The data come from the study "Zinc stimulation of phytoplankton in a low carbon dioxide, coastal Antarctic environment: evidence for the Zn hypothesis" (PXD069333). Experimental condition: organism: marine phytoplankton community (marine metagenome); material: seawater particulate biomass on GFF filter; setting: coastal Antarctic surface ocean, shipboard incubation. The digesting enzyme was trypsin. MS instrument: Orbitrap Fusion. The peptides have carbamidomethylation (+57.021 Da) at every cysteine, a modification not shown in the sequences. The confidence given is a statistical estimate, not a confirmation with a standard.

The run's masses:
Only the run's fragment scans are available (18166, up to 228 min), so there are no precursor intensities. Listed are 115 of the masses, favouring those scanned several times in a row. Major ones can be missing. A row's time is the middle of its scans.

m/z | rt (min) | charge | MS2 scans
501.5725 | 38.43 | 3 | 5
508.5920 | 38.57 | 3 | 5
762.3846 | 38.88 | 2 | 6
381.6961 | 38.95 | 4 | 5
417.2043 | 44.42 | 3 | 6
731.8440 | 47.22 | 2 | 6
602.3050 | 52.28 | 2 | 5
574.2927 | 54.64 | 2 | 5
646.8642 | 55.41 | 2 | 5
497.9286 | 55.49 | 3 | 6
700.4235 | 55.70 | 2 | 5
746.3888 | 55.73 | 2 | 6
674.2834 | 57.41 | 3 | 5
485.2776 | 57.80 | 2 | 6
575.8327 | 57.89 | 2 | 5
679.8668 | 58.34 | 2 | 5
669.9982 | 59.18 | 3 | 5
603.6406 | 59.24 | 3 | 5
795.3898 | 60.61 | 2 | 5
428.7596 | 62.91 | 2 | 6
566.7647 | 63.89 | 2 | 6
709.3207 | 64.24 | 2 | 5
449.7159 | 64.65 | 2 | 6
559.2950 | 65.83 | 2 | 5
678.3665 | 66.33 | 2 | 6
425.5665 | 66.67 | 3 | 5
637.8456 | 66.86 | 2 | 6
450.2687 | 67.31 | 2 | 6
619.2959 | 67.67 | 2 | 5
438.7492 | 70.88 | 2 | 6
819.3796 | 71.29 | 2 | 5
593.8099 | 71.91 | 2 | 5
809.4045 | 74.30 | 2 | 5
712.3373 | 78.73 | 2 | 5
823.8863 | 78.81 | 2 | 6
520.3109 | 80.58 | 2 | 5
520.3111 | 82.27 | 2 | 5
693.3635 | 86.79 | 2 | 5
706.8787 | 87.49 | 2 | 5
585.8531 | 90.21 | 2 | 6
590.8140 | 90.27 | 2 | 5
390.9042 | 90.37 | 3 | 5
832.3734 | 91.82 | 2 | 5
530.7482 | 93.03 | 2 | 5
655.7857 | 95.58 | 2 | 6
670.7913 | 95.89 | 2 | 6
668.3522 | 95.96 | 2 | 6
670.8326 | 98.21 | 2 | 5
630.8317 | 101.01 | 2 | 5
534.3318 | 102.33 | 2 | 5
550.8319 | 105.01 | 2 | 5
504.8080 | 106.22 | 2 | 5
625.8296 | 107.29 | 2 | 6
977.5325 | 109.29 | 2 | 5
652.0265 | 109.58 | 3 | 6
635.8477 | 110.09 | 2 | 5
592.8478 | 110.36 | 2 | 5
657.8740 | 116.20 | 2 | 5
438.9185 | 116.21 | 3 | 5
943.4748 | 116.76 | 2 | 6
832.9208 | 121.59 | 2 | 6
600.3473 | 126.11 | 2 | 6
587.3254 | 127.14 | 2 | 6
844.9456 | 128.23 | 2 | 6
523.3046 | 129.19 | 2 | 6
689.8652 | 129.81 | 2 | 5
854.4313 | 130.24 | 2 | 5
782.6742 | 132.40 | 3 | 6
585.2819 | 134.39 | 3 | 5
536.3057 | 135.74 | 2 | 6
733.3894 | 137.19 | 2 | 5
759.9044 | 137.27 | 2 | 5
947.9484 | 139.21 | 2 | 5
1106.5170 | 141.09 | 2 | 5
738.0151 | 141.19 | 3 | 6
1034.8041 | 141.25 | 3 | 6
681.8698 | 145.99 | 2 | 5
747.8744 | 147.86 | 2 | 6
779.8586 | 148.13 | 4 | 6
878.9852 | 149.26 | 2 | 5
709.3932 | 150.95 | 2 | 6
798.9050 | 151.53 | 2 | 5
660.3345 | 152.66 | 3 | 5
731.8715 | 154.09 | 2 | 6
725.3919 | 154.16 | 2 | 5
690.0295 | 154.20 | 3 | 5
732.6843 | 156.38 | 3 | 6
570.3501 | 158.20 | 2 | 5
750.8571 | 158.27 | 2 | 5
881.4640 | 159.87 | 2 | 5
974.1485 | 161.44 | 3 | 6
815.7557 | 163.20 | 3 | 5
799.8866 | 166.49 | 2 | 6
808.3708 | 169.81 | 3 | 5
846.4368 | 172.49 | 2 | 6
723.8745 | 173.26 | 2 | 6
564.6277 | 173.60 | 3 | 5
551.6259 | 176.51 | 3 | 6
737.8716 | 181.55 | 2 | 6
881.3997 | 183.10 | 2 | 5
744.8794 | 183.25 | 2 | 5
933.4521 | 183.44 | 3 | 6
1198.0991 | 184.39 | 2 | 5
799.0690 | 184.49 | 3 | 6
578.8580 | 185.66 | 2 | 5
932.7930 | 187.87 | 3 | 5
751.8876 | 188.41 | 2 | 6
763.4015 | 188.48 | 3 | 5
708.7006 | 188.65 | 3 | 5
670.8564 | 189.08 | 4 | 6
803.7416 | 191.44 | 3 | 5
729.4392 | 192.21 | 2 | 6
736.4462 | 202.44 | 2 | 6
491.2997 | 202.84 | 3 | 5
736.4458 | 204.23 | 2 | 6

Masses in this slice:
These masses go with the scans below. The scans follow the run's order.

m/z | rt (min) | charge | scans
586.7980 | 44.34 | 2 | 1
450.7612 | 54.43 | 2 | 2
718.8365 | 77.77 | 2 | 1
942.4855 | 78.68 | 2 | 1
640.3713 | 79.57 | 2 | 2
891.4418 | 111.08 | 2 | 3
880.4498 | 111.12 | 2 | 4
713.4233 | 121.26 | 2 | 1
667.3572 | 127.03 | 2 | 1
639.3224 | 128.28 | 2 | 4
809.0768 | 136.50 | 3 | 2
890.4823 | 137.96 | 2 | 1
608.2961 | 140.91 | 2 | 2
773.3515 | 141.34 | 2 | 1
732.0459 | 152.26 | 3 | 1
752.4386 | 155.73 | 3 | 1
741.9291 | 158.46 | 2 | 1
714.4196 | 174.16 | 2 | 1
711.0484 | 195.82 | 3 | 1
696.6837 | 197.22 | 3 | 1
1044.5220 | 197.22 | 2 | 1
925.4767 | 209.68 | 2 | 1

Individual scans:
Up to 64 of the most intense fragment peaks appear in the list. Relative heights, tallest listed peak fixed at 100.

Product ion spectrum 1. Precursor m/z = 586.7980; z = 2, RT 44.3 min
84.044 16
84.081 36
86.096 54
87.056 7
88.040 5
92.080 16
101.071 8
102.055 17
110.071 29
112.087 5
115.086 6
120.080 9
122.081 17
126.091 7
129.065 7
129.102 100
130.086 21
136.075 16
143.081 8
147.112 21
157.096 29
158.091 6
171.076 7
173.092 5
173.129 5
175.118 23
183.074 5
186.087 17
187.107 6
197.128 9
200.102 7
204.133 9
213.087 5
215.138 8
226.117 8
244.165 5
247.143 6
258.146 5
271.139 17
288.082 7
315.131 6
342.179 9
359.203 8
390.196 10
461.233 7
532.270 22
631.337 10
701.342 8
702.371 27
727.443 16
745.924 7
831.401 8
Proposed sequence: GVNAEAVAAGEGK (prob. 99%)
Fragment annotation: immonium E-H2O 84.044 | immonium K-NH3 84.081 | immonium N 87.056 | immonium E 102.055 | a2 129.102 | y1-NH3 130.086 | y1 147.112 | b2 157.096 | y2-NH3 187.107 | AAG internal 200.102 | y2 204.133 | b3 271.139 | NAE internal 315.131 | b4 342.179 | y4 390.196 | y5 461.233 | y6 532.270 | y7 631.337 | y8 702.371

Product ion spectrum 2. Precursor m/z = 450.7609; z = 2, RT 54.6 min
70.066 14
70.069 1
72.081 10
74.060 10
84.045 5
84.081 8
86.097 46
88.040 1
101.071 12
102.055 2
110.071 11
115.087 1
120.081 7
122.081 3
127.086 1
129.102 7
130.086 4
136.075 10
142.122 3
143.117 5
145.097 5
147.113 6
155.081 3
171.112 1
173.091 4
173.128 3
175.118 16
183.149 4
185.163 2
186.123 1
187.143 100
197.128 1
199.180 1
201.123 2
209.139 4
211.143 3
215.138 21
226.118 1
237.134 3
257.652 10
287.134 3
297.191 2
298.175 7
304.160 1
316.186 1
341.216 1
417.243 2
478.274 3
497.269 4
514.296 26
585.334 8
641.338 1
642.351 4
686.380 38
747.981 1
Proposed sequence: TLTAPLER (prob. 99%)
Fragment annotation: immonium P 70.066 | a1 74.060 | immonium E-H2O 84.045 | immonium L/I 86.097 | immonium E 102.055 | TA-CO internal 145.097 | TA-H2O internal 155.081 | TA internal 173.091 | y1 175.118 | PL-CO internal 183.149 | a2 187.143 | b2-H2O 197.128 | PL internal 211.143 | b2 215.138 | y4(2+) 257.652 | y2-NH3 287.134 | b3-H2O 298.175 | y2 304.160 | b3 316.186 | y3 417.243 | y4-NH3 497.269 | y4 514.296 | y5 585.334 | y6 686.380

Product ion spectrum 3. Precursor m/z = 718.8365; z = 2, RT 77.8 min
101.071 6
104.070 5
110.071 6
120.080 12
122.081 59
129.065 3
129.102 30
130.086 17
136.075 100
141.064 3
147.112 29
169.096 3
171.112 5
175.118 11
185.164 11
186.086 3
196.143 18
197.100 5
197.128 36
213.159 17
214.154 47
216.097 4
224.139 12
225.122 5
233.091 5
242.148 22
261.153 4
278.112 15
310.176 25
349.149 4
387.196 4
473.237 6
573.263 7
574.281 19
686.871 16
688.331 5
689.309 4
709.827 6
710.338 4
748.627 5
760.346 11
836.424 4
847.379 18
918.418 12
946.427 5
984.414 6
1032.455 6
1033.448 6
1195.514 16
Proposed sequence: QLYNASADTYYK (prob. 99%)
Fragment annotation: a1 101.071 | y1-H2O 129.102 | y1-NH3 130.086 | immonium Y 136.075 | y1 147.112 | NA internal 186.086 | a2 214.154 | b2-H2O 224.139 | b2-NH3 225.122 | b2 242.148 | YN internal 278.112 | y2 310.176 | YNA internal 349.149 | b3-H2O 387.196 | y3 473.237 | b5-NH3 573.263 | y4 574.281 | y5 689.309 | p-H2O(2+) 709.827 | y6 760.346 | y7 847.379 | y8 918.418 | b9-H2O 946.427 | y9 1032.455 | y10 1195.514

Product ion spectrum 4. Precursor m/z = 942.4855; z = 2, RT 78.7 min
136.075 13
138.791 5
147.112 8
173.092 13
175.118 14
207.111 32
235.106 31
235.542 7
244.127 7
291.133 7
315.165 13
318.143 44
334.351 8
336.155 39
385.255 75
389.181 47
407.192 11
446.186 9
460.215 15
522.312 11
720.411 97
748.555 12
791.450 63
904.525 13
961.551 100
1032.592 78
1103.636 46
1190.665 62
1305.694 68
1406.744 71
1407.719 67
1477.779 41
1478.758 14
Proposed sequence: AYTAATDSAAGLAPTHPIR (prob. 99%)
Fragment annotation: immonium Y 136.075 | TA internal 173.092 | y1 175.118 | a2 207.111 | b2 235.106 | TAA internal 244.127 | b3-H2O 318.143 | b3 336.155 | y3 385.255 | b4-H2O 389.181 | b4 407.192 | b5-H2O 460.215 | y4 522.312 | y6 720.411 | y7 791.450 | y8 904.525 | y9 961.551 | y10 1032.592 | y11 1103.636 | y12 1190.665 | y13 1305.694 | y14 1406.744 | y15 1477.779

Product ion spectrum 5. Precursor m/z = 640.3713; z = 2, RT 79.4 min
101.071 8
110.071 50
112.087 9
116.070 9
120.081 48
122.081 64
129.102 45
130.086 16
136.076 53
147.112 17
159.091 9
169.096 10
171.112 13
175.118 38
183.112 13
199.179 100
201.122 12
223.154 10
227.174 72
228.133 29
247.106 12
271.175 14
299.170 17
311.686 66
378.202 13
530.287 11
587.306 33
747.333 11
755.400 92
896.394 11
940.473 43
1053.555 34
Proposed sequence: LILGGAPAGPAGTGK (prob. 45%); or LLLGGAPAGPAGTGK (prob. 45%)
Mass alone cannot separate the I and L versions.
Fragment annotation (first sequence): y1-H2O 129.102 | y1-NH3 130.086 | y1 147.112 | AP internal 169.096 | LG internal 171.112 | a2 199.179 | b2 227.174 | LGG internal 228.133 | LGGA internal 299.170 | y9(2+) 378.202 | y6 530.287 | y7 587.306 | y9 755.400 | y12 940.473 | y13 1053.555

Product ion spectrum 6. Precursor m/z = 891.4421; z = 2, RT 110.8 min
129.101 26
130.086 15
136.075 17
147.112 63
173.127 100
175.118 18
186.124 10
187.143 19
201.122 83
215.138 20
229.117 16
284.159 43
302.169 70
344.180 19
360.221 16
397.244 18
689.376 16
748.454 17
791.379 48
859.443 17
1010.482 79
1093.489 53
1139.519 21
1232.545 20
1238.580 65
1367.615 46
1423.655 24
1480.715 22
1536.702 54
Proposed sequence: TVTLEVEPSDSIENVK with a sodium ion in place of a proton (+21.982 Da); the site is not settled (prob. 90%)
Fragment annotation: y1-H2O 129.101 | y1-NH3 130.086 | y1 147.112 | a2 173.127 | TL-CO internal 187.143 | b2 201.122 | TL internal 215.138 | EV internal 229.117 | b3-H2O 284.159 | b3 302.169 | TLE internal 344.180 | y3 360.221 | b4-H2O 397.244 | y6 689.376 | y14(2+) 791.379 | y9 1010.482 | b10 1093.489 | y10 1139.519 | y11 1238.580 | y12 1367.615 | y13 1480.715 | b14 1536.702

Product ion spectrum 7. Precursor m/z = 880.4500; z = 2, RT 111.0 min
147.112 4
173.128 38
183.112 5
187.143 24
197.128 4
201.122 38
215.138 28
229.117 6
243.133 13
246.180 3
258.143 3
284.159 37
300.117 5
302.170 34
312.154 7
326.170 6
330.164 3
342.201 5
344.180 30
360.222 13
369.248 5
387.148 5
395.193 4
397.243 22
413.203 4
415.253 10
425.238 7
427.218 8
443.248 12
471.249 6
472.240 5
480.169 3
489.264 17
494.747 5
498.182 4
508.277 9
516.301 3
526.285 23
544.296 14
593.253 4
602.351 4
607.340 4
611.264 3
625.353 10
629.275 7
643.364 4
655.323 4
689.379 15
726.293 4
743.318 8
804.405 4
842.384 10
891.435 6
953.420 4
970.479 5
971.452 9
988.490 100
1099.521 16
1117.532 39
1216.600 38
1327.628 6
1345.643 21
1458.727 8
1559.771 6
Against scan 6, this peptide measures about 21.98 Da lighter. The peaks in common include scan 6's b2, b3, y1, y3 and y6. Shifted by that mass: that scan's y9 to 988.490, y10 to 1117.532, y11 to 1216.600, y12 to 1345.643, y13 to 1458.727.
Proposed sequence: TVTLEVEPSDSIENVK (prob. 99%)
Fragment annotation: y1 147.112 | a2 173.128 | b2-H2O 183.112 | TL-CO internal 187.143 | TL-H2O internal 197.128 | b2 201.122 | TL internal 215.138 | EV internal 229.117 | LE internal 243.133 | y2 246.180 | b3-H2O 284.159 | PSD internal 300.117 | b3 302.170 | SIE-H2O internal 312.154 | VEP internal 326.170 | SIE internal 330.164 | LEV internal 342.201 | TLE internal 344.180 | y3 360.222 | PSDS internal 387.148 | b4-H2O 397.243 | VEPS internal 413.203 | b4 415.253 | VTLE internal 443.248 | y4-NH3 472.240 | y4 489.264 | y9(2+) 494.747 | a5 516.301 | b5-H2O 526.285 | b5 544.296 | y5 602.351 | b6-H2O 625.353 | PSDSIE internal 629.275 | b6 643.364 | y6 689.379 | y7 804.405 | y8 891.435 | y9-H2O 970.479 | y9 988.490 | y10-H2O 1099.521 | y10 1117.532 | y11 1216.600 | y12-H2O 1327.628 | y12 1345.643 | y13 1458.727 | y14 1559.771

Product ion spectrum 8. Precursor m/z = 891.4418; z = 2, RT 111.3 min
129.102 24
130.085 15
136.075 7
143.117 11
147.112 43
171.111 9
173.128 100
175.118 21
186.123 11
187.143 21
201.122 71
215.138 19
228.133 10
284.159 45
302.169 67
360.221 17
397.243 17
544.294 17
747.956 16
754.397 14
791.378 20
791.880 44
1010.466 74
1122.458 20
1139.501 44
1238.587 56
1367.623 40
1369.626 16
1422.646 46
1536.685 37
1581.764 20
Same precursor as scan 6. The peaks in common include scan 6's b14, y1, y3, y9, y10, y11, y12 and y14(2+).
Proposed sequence: TVTLEVEPSDSIENVK + a sodium ion in place of a proton (+21.982 Da) (site open) (prob. 90%)
Fragment annotation: y1-H2O 129.102 | y1-NH3 130.085 | y1 147.112 | a2 173.128 | TL-CO internal 187.143 | b2 201.122 | TL internal 215.138 | b3-H2O 284.159 | b3 302.169 | y3 360.221 | b4-H2O 397.243 | b5 544.294 | b7-H2O 754.397 | y14(2+) 791.378 | y9 1010.466 | y10 1139.501 | y11 1238.587 | y12 1367.623 | b13 1422.646 | b14 1536.685 | y14 1581.764

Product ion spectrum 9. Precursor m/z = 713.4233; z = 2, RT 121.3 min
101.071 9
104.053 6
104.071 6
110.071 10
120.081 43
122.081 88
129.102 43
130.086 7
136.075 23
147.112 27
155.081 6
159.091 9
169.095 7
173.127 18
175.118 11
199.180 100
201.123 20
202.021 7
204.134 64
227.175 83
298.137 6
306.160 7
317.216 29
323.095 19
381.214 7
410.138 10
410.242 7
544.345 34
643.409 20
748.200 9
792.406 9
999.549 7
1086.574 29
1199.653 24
Proposed sequence: LILSNNQVGGIIGK (prob. 99%)
Fragment annotation: immonium Q 101.071 | y1-H2O 129.102 | y1-NH3 130.086 | y1 147.112 | LS-CO internal 173.127 | a2 199.180 | LS internal 201.123 | y2 204.134 | b2 227.175 | y3 317.216 | y6 544.345 | y7 643.409 | y10 999.549 | y11 1086.574 | y12 1199.653

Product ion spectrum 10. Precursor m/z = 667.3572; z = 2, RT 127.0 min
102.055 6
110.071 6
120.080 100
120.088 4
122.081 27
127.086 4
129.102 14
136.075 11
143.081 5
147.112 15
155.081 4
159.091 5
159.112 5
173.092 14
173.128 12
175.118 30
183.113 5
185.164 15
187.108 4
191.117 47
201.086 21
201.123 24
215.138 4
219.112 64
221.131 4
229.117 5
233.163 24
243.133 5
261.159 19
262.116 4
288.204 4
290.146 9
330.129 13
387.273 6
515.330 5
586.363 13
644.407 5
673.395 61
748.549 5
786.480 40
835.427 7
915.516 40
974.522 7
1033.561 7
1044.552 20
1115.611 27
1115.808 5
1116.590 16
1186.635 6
Proposed sequence: FAAEEISAQVLR (prob. 99%)
Fragment annotation: immonium E 102.055 | immonium F 120.080 | AA internal 143.081 | AE-CO internal 173.092 | IS-CO internal 173.128 | y1 175.118 | IS-H2O internal 183.113 | a2 191.117 | AE internal 201.086 | IS internal 201.123 | EI-CO internal 215.138 | b2 219.112 | EI internal 243.133 | y2 288.204 | b3 290.146 | AEE internal 330.129 | y3 387.273 | y4 515.330 | y5 586.363 | y6 673.395 | y7 786.480 | y8 915.516 | y9 1044.552 | y10 1115.611 | y11 1186.635

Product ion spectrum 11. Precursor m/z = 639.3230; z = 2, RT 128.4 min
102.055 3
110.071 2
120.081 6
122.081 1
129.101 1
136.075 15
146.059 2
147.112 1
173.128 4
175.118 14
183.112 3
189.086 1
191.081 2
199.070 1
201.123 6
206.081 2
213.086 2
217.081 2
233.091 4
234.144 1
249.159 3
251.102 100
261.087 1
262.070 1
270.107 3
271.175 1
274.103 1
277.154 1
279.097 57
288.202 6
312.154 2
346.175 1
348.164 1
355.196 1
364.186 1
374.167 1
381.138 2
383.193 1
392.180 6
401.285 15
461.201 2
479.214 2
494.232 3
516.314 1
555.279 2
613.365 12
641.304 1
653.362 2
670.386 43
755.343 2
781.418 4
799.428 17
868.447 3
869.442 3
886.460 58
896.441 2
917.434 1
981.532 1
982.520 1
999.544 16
Proposed sequence: DYLSQ[Deamidated]GPDILR (prob. 99%)
Fragment annotation: immonium Y 136.075 | LS-CO internal 173.128 | y1 175.118 | LS-H2O internal 183.112 | SQ[Deamidated]-CO internal 189.086 | SQ[Deamidated]-H2O internal 199.070 | LS internal 201.123 | PD internal 213.086 | SQ[Deamidated] internal 217.081 | YL-CO internal 249.159 | a2 251.102 | b2-H2O 261.087 | GPD internal 270.107 | y2-NH3 271.175 | SQ[Deamidated]G internal 274.103 | YL internal 277.154 | b2 279.097 | y2 288.202 | a3 364.186 | b3-H2O 374.167 | GPDI internal 383.193 | b3 392.180 | y3 401.285 | b4-H2O 461.201 | b4 479.214 | y4 516.314 | y5 613.365 | y6-NH3 653.362 | y6 670.386 | y7-H2O 781.418 | y7 799.428 | y8-H2O 868.447 | y8 886.460 | y9-H2O 981.532 | y9-NH3 982.520 | y9 999.544

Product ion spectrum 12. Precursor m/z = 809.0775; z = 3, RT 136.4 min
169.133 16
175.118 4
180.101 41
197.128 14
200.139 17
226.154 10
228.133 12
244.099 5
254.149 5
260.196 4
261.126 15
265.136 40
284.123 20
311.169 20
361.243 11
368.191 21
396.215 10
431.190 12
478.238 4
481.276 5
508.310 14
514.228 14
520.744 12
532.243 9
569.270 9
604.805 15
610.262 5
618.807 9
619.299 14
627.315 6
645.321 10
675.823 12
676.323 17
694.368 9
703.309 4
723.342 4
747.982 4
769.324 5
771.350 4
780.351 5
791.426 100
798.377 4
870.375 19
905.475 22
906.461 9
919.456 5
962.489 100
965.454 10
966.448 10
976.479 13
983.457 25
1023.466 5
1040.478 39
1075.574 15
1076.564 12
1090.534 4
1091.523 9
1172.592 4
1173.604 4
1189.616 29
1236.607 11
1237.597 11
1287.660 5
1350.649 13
Proposed sequence: LM[Oxidation]NQEHTIGPVNIGNPGEFTIK (prob. 99%)
Fragment annotation: b2-CH4SO 197.128 | NI-CO internal 200.139 | NI internal 228.133 | GPV internal 254.149 | y2 260.196 | b2 261.126 | PGE internal 284.123 | b3-CH4SO 311.169 | y3 361.243 | GPVN internal 368.191 | y7(2+) 396.215 | PGEF internal 431.190 | PVNIG internal 481.276 | y4 508.310 | b9(2+) 520.744 | b10(2+) 569.270 | b11(2+) 618.807 | PGEFTI internal 645.321 | b12(2+) 675.823 | b12(2+) isotope 676.323 | y6 694.368 | b6 769.324 | y7 791.426 | b7 870.375 | y8 905.475 | b8-CH4SO 919.456 | y9 962.489 | b8-H2O 965.454 | b9-CH4SO 976.479 | b8 983.457 | b9 1040.478 | y10 1075.574 | y11-NH3 1172.592 | y11-NH3 isotope 1173.604 | y11 1189.616 | b11 1236.607 | b12 1350.649

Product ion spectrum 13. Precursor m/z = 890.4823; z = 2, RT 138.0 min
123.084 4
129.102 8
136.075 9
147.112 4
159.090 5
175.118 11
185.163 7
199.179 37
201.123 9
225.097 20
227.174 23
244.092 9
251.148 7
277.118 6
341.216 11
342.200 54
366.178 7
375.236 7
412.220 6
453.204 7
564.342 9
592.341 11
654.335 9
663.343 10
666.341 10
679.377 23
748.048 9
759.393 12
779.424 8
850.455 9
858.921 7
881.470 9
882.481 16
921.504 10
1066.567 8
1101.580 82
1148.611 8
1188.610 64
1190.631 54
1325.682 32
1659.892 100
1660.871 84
Proposed sequence: LIDIHSPSNSVLESLR (prob. 90%)
Fragment annotation: y1 175.118 | a2 199.179 | SL internal 201.123 | HS internal 225.097 | b2 227.174 | IH internal 251.148 | b3 342.200 | DIH internal 366.178 | y3 375.236 | DIHS internal 453.204 | b5 592.341 | y12-H2O(2+) 654.335 | y12(2+) 663.343 | b6 679.377 | p-H2O(2+) 881.470 | y10 1101.580 | y11 1188.610 | y12 1325.682

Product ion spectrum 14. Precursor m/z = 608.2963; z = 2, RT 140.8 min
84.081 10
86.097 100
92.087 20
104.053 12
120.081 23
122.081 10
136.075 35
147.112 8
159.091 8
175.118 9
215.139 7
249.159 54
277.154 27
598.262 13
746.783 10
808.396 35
Proposed sequence: IYMKEM[Oxidation]QTR (prob. 55%)
Fragment annotation: immonium K-NH3 84.081 | immonium L/I 86.097 | immonium M 104.053 | immonium Y 136.075 | y1 175.118 | a2 249.159 | b2 277.154 | y6 808.396

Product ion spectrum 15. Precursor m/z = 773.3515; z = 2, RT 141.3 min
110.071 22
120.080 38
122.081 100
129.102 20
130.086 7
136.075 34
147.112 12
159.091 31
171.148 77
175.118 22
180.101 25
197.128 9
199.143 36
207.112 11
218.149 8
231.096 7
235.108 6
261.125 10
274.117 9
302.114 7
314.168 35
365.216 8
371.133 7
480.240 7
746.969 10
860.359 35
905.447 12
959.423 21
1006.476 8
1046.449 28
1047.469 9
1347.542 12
Proposed sequence: VVDWSVGYCDFAK (prob. 99%)
Fragment annotation: immonium F 120.080 | y1-H2O 129.102 | y1-NH3 130.086 | immonium Y 136.075 | y1 147.112 | immonium W 159.091 | a2 171.148 | b2 199.143 | y2 218.149 | WS internal 274.117 | DW internal 302.114 | b3 314.168 | y3 365.216 | y4 480.240 | y7 860.359 | y8 959.423 | y9 1046.449 | y11 1347.542

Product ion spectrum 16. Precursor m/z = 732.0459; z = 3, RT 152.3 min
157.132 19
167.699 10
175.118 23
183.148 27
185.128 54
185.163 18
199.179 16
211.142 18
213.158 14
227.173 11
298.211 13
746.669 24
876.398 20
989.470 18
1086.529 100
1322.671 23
Proposed sequence: LAIVDPLSGNQPLFSHDNTR (prob. 90%)
Fragment annotation: a2 157.132 | y1 175.118 | PL-CO internal 183.148 | b2 185.128 | IV-CO internal 185.163 | PL internal 211.142 | IV internal 213.158 | b3 298.211 | y7 876.398 | y8 989.470 | y9 1086.529

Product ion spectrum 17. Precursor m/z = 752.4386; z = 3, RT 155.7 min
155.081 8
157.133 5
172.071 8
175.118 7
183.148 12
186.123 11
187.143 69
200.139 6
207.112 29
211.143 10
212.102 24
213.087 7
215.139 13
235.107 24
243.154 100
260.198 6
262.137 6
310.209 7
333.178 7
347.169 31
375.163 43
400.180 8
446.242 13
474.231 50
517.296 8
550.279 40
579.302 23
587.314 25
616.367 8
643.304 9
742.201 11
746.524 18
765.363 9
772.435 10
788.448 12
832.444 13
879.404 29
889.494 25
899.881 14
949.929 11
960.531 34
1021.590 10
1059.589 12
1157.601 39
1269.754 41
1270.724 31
Proposed sequence: TLPGGYVLGKPLVATGTIALADK (prob. 90%)
Fragment annotation: a2 187.143 | PGG internal 212.102 | b2 215.139 | y2 262.137 | PLV internal 310.209 | y3 333.178 | PGGY internal 375.163 | PGGYV internal 474.231 | y5 517.296 | PGGYVL internal 587.314 | y8 788.448 | y9 889.494 | y10 960.531 | y11 1059.589 | y13 1269.754

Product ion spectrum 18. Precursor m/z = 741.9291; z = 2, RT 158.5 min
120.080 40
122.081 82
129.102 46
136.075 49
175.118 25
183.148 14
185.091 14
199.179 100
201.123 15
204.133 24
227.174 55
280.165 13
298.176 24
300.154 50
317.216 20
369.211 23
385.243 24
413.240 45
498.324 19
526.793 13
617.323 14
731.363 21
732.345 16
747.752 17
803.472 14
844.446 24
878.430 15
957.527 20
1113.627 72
Proposed sequence: LLGELLLNGNEIGK (prob. 99%)
Fragment annotation: y1-H2O 129.102 | a2 199.179 | y2 204.133 | b2 227.174 | LGE internal 300.154 | y3 317.216 | a4 385.243 | b4 413.240 | y6 617.323 | y7 731.363 | y8 844.446 | y9 957.527

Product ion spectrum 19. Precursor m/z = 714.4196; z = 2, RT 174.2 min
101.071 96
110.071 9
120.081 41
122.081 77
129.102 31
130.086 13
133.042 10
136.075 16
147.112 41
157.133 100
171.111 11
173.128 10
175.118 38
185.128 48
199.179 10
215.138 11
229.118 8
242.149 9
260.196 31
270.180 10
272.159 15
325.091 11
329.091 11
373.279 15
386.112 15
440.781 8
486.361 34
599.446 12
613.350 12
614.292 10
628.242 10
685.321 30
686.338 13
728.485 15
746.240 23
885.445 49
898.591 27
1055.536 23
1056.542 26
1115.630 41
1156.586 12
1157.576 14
Proposed sequence: ALQGCGLEILLIK (prob. 99%)
Fragment annotation: immonium Q 101.071 | y1-H2O 129.102 | y1-NH3 130.086 | immonium C(cam) 133.042 | y1 147.112 | a2 157.133 | b2 185.128 | y2 260.196 | y3 373.279 | y4 486.361 | y5 599.446 | y11-H2O(2+) 613.350 | y6 728.485 | y8 898.591 | b10 1055.536 | b10 isotope 1056.542 | y10 1115.630
Apparently also in the isolation window: VGLTGLTVAEYFR, charge 2, m/z 713.39; its peaks: y1 175.118 | b3 270.180 | y4 614.292 | y5 685.321 | y7 885.445 | y10 1156.586

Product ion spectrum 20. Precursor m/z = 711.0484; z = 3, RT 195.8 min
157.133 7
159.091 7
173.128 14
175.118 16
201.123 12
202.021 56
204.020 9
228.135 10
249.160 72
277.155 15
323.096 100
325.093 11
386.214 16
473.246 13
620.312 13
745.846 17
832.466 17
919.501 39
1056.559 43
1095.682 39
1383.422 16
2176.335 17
Proposed sequence: LYSLDAGEIIHSLVFSPNR (prob. 90%)
Fragment annotation: SL-CO internal 173.128 | y1 175.118 | SL internal 201.123 | a2 249.160 | b2 277.155 | y3 386.214 | y4 473.246 | y5 620.312 | y7 832.466 | y8 919.501 | y9 1056.559

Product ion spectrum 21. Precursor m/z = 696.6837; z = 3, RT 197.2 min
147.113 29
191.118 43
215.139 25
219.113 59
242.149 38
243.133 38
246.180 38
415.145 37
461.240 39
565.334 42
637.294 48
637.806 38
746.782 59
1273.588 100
Proposed sequence: AFLELQLPSDDMYTAFVK (prob. 90%)
Fragment annotation: y1 147.113 | a2 191.118 | LE-CO internal 215.139 | b2 219.113 | LQ internal 242.149 | LE internal 243.133 | y2 246.180 | PSDD internal 415.145 | b4 461.240 | y5 565.334 | y11(2+) 637.294 | y11 1273.588

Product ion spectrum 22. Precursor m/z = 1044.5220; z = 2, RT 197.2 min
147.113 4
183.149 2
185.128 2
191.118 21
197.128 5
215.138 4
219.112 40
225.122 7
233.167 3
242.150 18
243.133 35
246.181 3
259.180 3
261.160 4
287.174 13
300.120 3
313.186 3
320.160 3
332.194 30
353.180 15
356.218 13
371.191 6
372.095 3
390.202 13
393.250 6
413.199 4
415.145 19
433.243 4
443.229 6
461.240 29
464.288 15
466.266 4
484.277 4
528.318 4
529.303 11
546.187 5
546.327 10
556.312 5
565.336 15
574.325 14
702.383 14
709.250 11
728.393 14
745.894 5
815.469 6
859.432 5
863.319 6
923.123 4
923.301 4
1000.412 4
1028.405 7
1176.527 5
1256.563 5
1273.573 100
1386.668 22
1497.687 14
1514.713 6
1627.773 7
Same neutral mass as scan 21, at another charge and at about the same time. Shared peaks include that scan's b2, b4, y1, y2, y5 and y11.
Proposed sequence: AFLELQLPSDDMYTAFVK (prob. 99%)
Fragment annotation: y1 147.113 | a2 191.118 | LE-CO internal 215.138 | b2 219.112 | LE-H2O internal 225.122 | FL-CO internal 233.167 | LQ internal 242.150 | LE internal 243.133 | y2 246.181 | FL internal 261.160 | PSD internal 300.120 | TAF internal 320.160 | b3 332.194 | ELQ-H2O internal 353.180 | LEL internal 356.218 | ELQ internal 371.191 | FLE internal 390.202 | y3 393.250 | PSDD internal 415.145 | a4 433.243 | b4-H2O 443.229 | b4 461.240 | y4 464.288 | LELQ internal 484.277 | PSDDM internal 546.187 | a5 546.327 | b5-H2O 556.312 | y5 565.336 | b5 574.325 | b6 702.383 | PSDDMY internal 709.250 | y6 728.393 | b7 815.469 | y7 859.432 | y10 1176.527 | y11-NH3 1256.563 | y11 1273.573 | y12 1386.668 | y13-NH3 1497.687 | y13 1514.713

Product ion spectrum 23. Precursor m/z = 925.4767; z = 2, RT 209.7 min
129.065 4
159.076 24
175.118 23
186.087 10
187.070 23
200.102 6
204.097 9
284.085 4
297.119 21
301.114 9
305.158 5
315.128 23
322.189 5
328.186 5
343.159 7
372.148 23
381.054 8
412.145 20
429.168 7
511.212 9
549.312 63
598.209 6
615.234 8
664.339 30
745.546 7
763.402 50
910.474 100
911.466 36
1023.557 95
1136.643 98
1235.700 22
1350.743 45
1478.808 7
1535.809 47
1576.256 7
Proposed sequence: DAQGQDVLLFVDNIFR (prob. 99%)
Fragment annotation: a2 159.076 | y1 175.118 | QG internal 186.087 | b2 187.070 | AQ internal 200.102 | b3-H2O 297.119 | GQD internal 301.114 | y2-NH3 305.158 | b3 315.128 | y2 322.189 | DVL internal 328.186 | QDV internal 343.159 | b4 372.148 | QGQD internal 429.168 | y4 549.312 | b6-NH3 598.209 | b6 615.234 | y5 664.339 | y6 763.402 | y7 910.474 | y8 1023.557 | y9 1136.643 | y10 1235.700 | y11 1350.743 | y12 1478.808 | y13 1535.809

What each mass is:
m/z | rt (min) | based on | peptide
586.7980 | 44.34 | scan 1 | GVNAEAVAAGEGK
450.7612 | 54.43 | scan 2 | TLTAPLER
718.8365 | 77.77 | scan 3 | QLYNASADTYYK
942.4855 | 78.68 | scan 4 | AYTAATDSAAGLAPTHPIR
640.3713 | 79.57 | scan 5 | LILGGAPAGPAGTGK (I or L uncertain)
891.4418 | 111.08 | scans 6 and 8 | TVTLEVEPSDSIENVK with a sodium ion in place of a proton (+21.982 Da) (unlocalised)
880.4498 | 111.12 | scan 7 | TVTLEVEPSDSIENVK
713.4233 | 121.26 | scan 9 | LILSNNQVGGIIGK
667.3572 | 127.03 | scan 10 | FAAEEISAQVLR
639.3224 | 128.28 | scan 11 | DYLSQ[Deamidated]GPDILR
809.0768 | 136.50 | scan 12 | LM[Oxidation]NQEHTIGPVNIGNPGEFTIK
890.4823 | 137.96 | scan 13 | LIDIHSPSNSVLESLR
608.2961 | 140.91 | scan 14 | IYMKEM[Oxidation]QTR (uncertain)
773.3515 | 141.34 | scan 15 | VVDWSVGYCDFAK
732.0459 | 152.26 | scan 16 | LAIVDPLSGNQPLFSHDNTR
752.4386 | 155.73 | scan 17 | TLPGGYVLGKPLVATGTIALADK
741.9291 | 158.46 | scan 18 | LLGELLLNGNEIGK
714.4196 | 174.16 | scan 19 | ALQGCGLEILLIK
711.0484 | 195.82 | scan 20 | LYSLDAGEIIHSLVFSPNR
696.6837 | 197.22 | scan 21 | AFLELQLPSDDMYTAFVK
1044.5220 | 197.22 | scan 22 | AFLELQLPSDDMYTAFVK
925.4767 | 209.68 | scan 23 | DAQGQDVLLFVDNIFR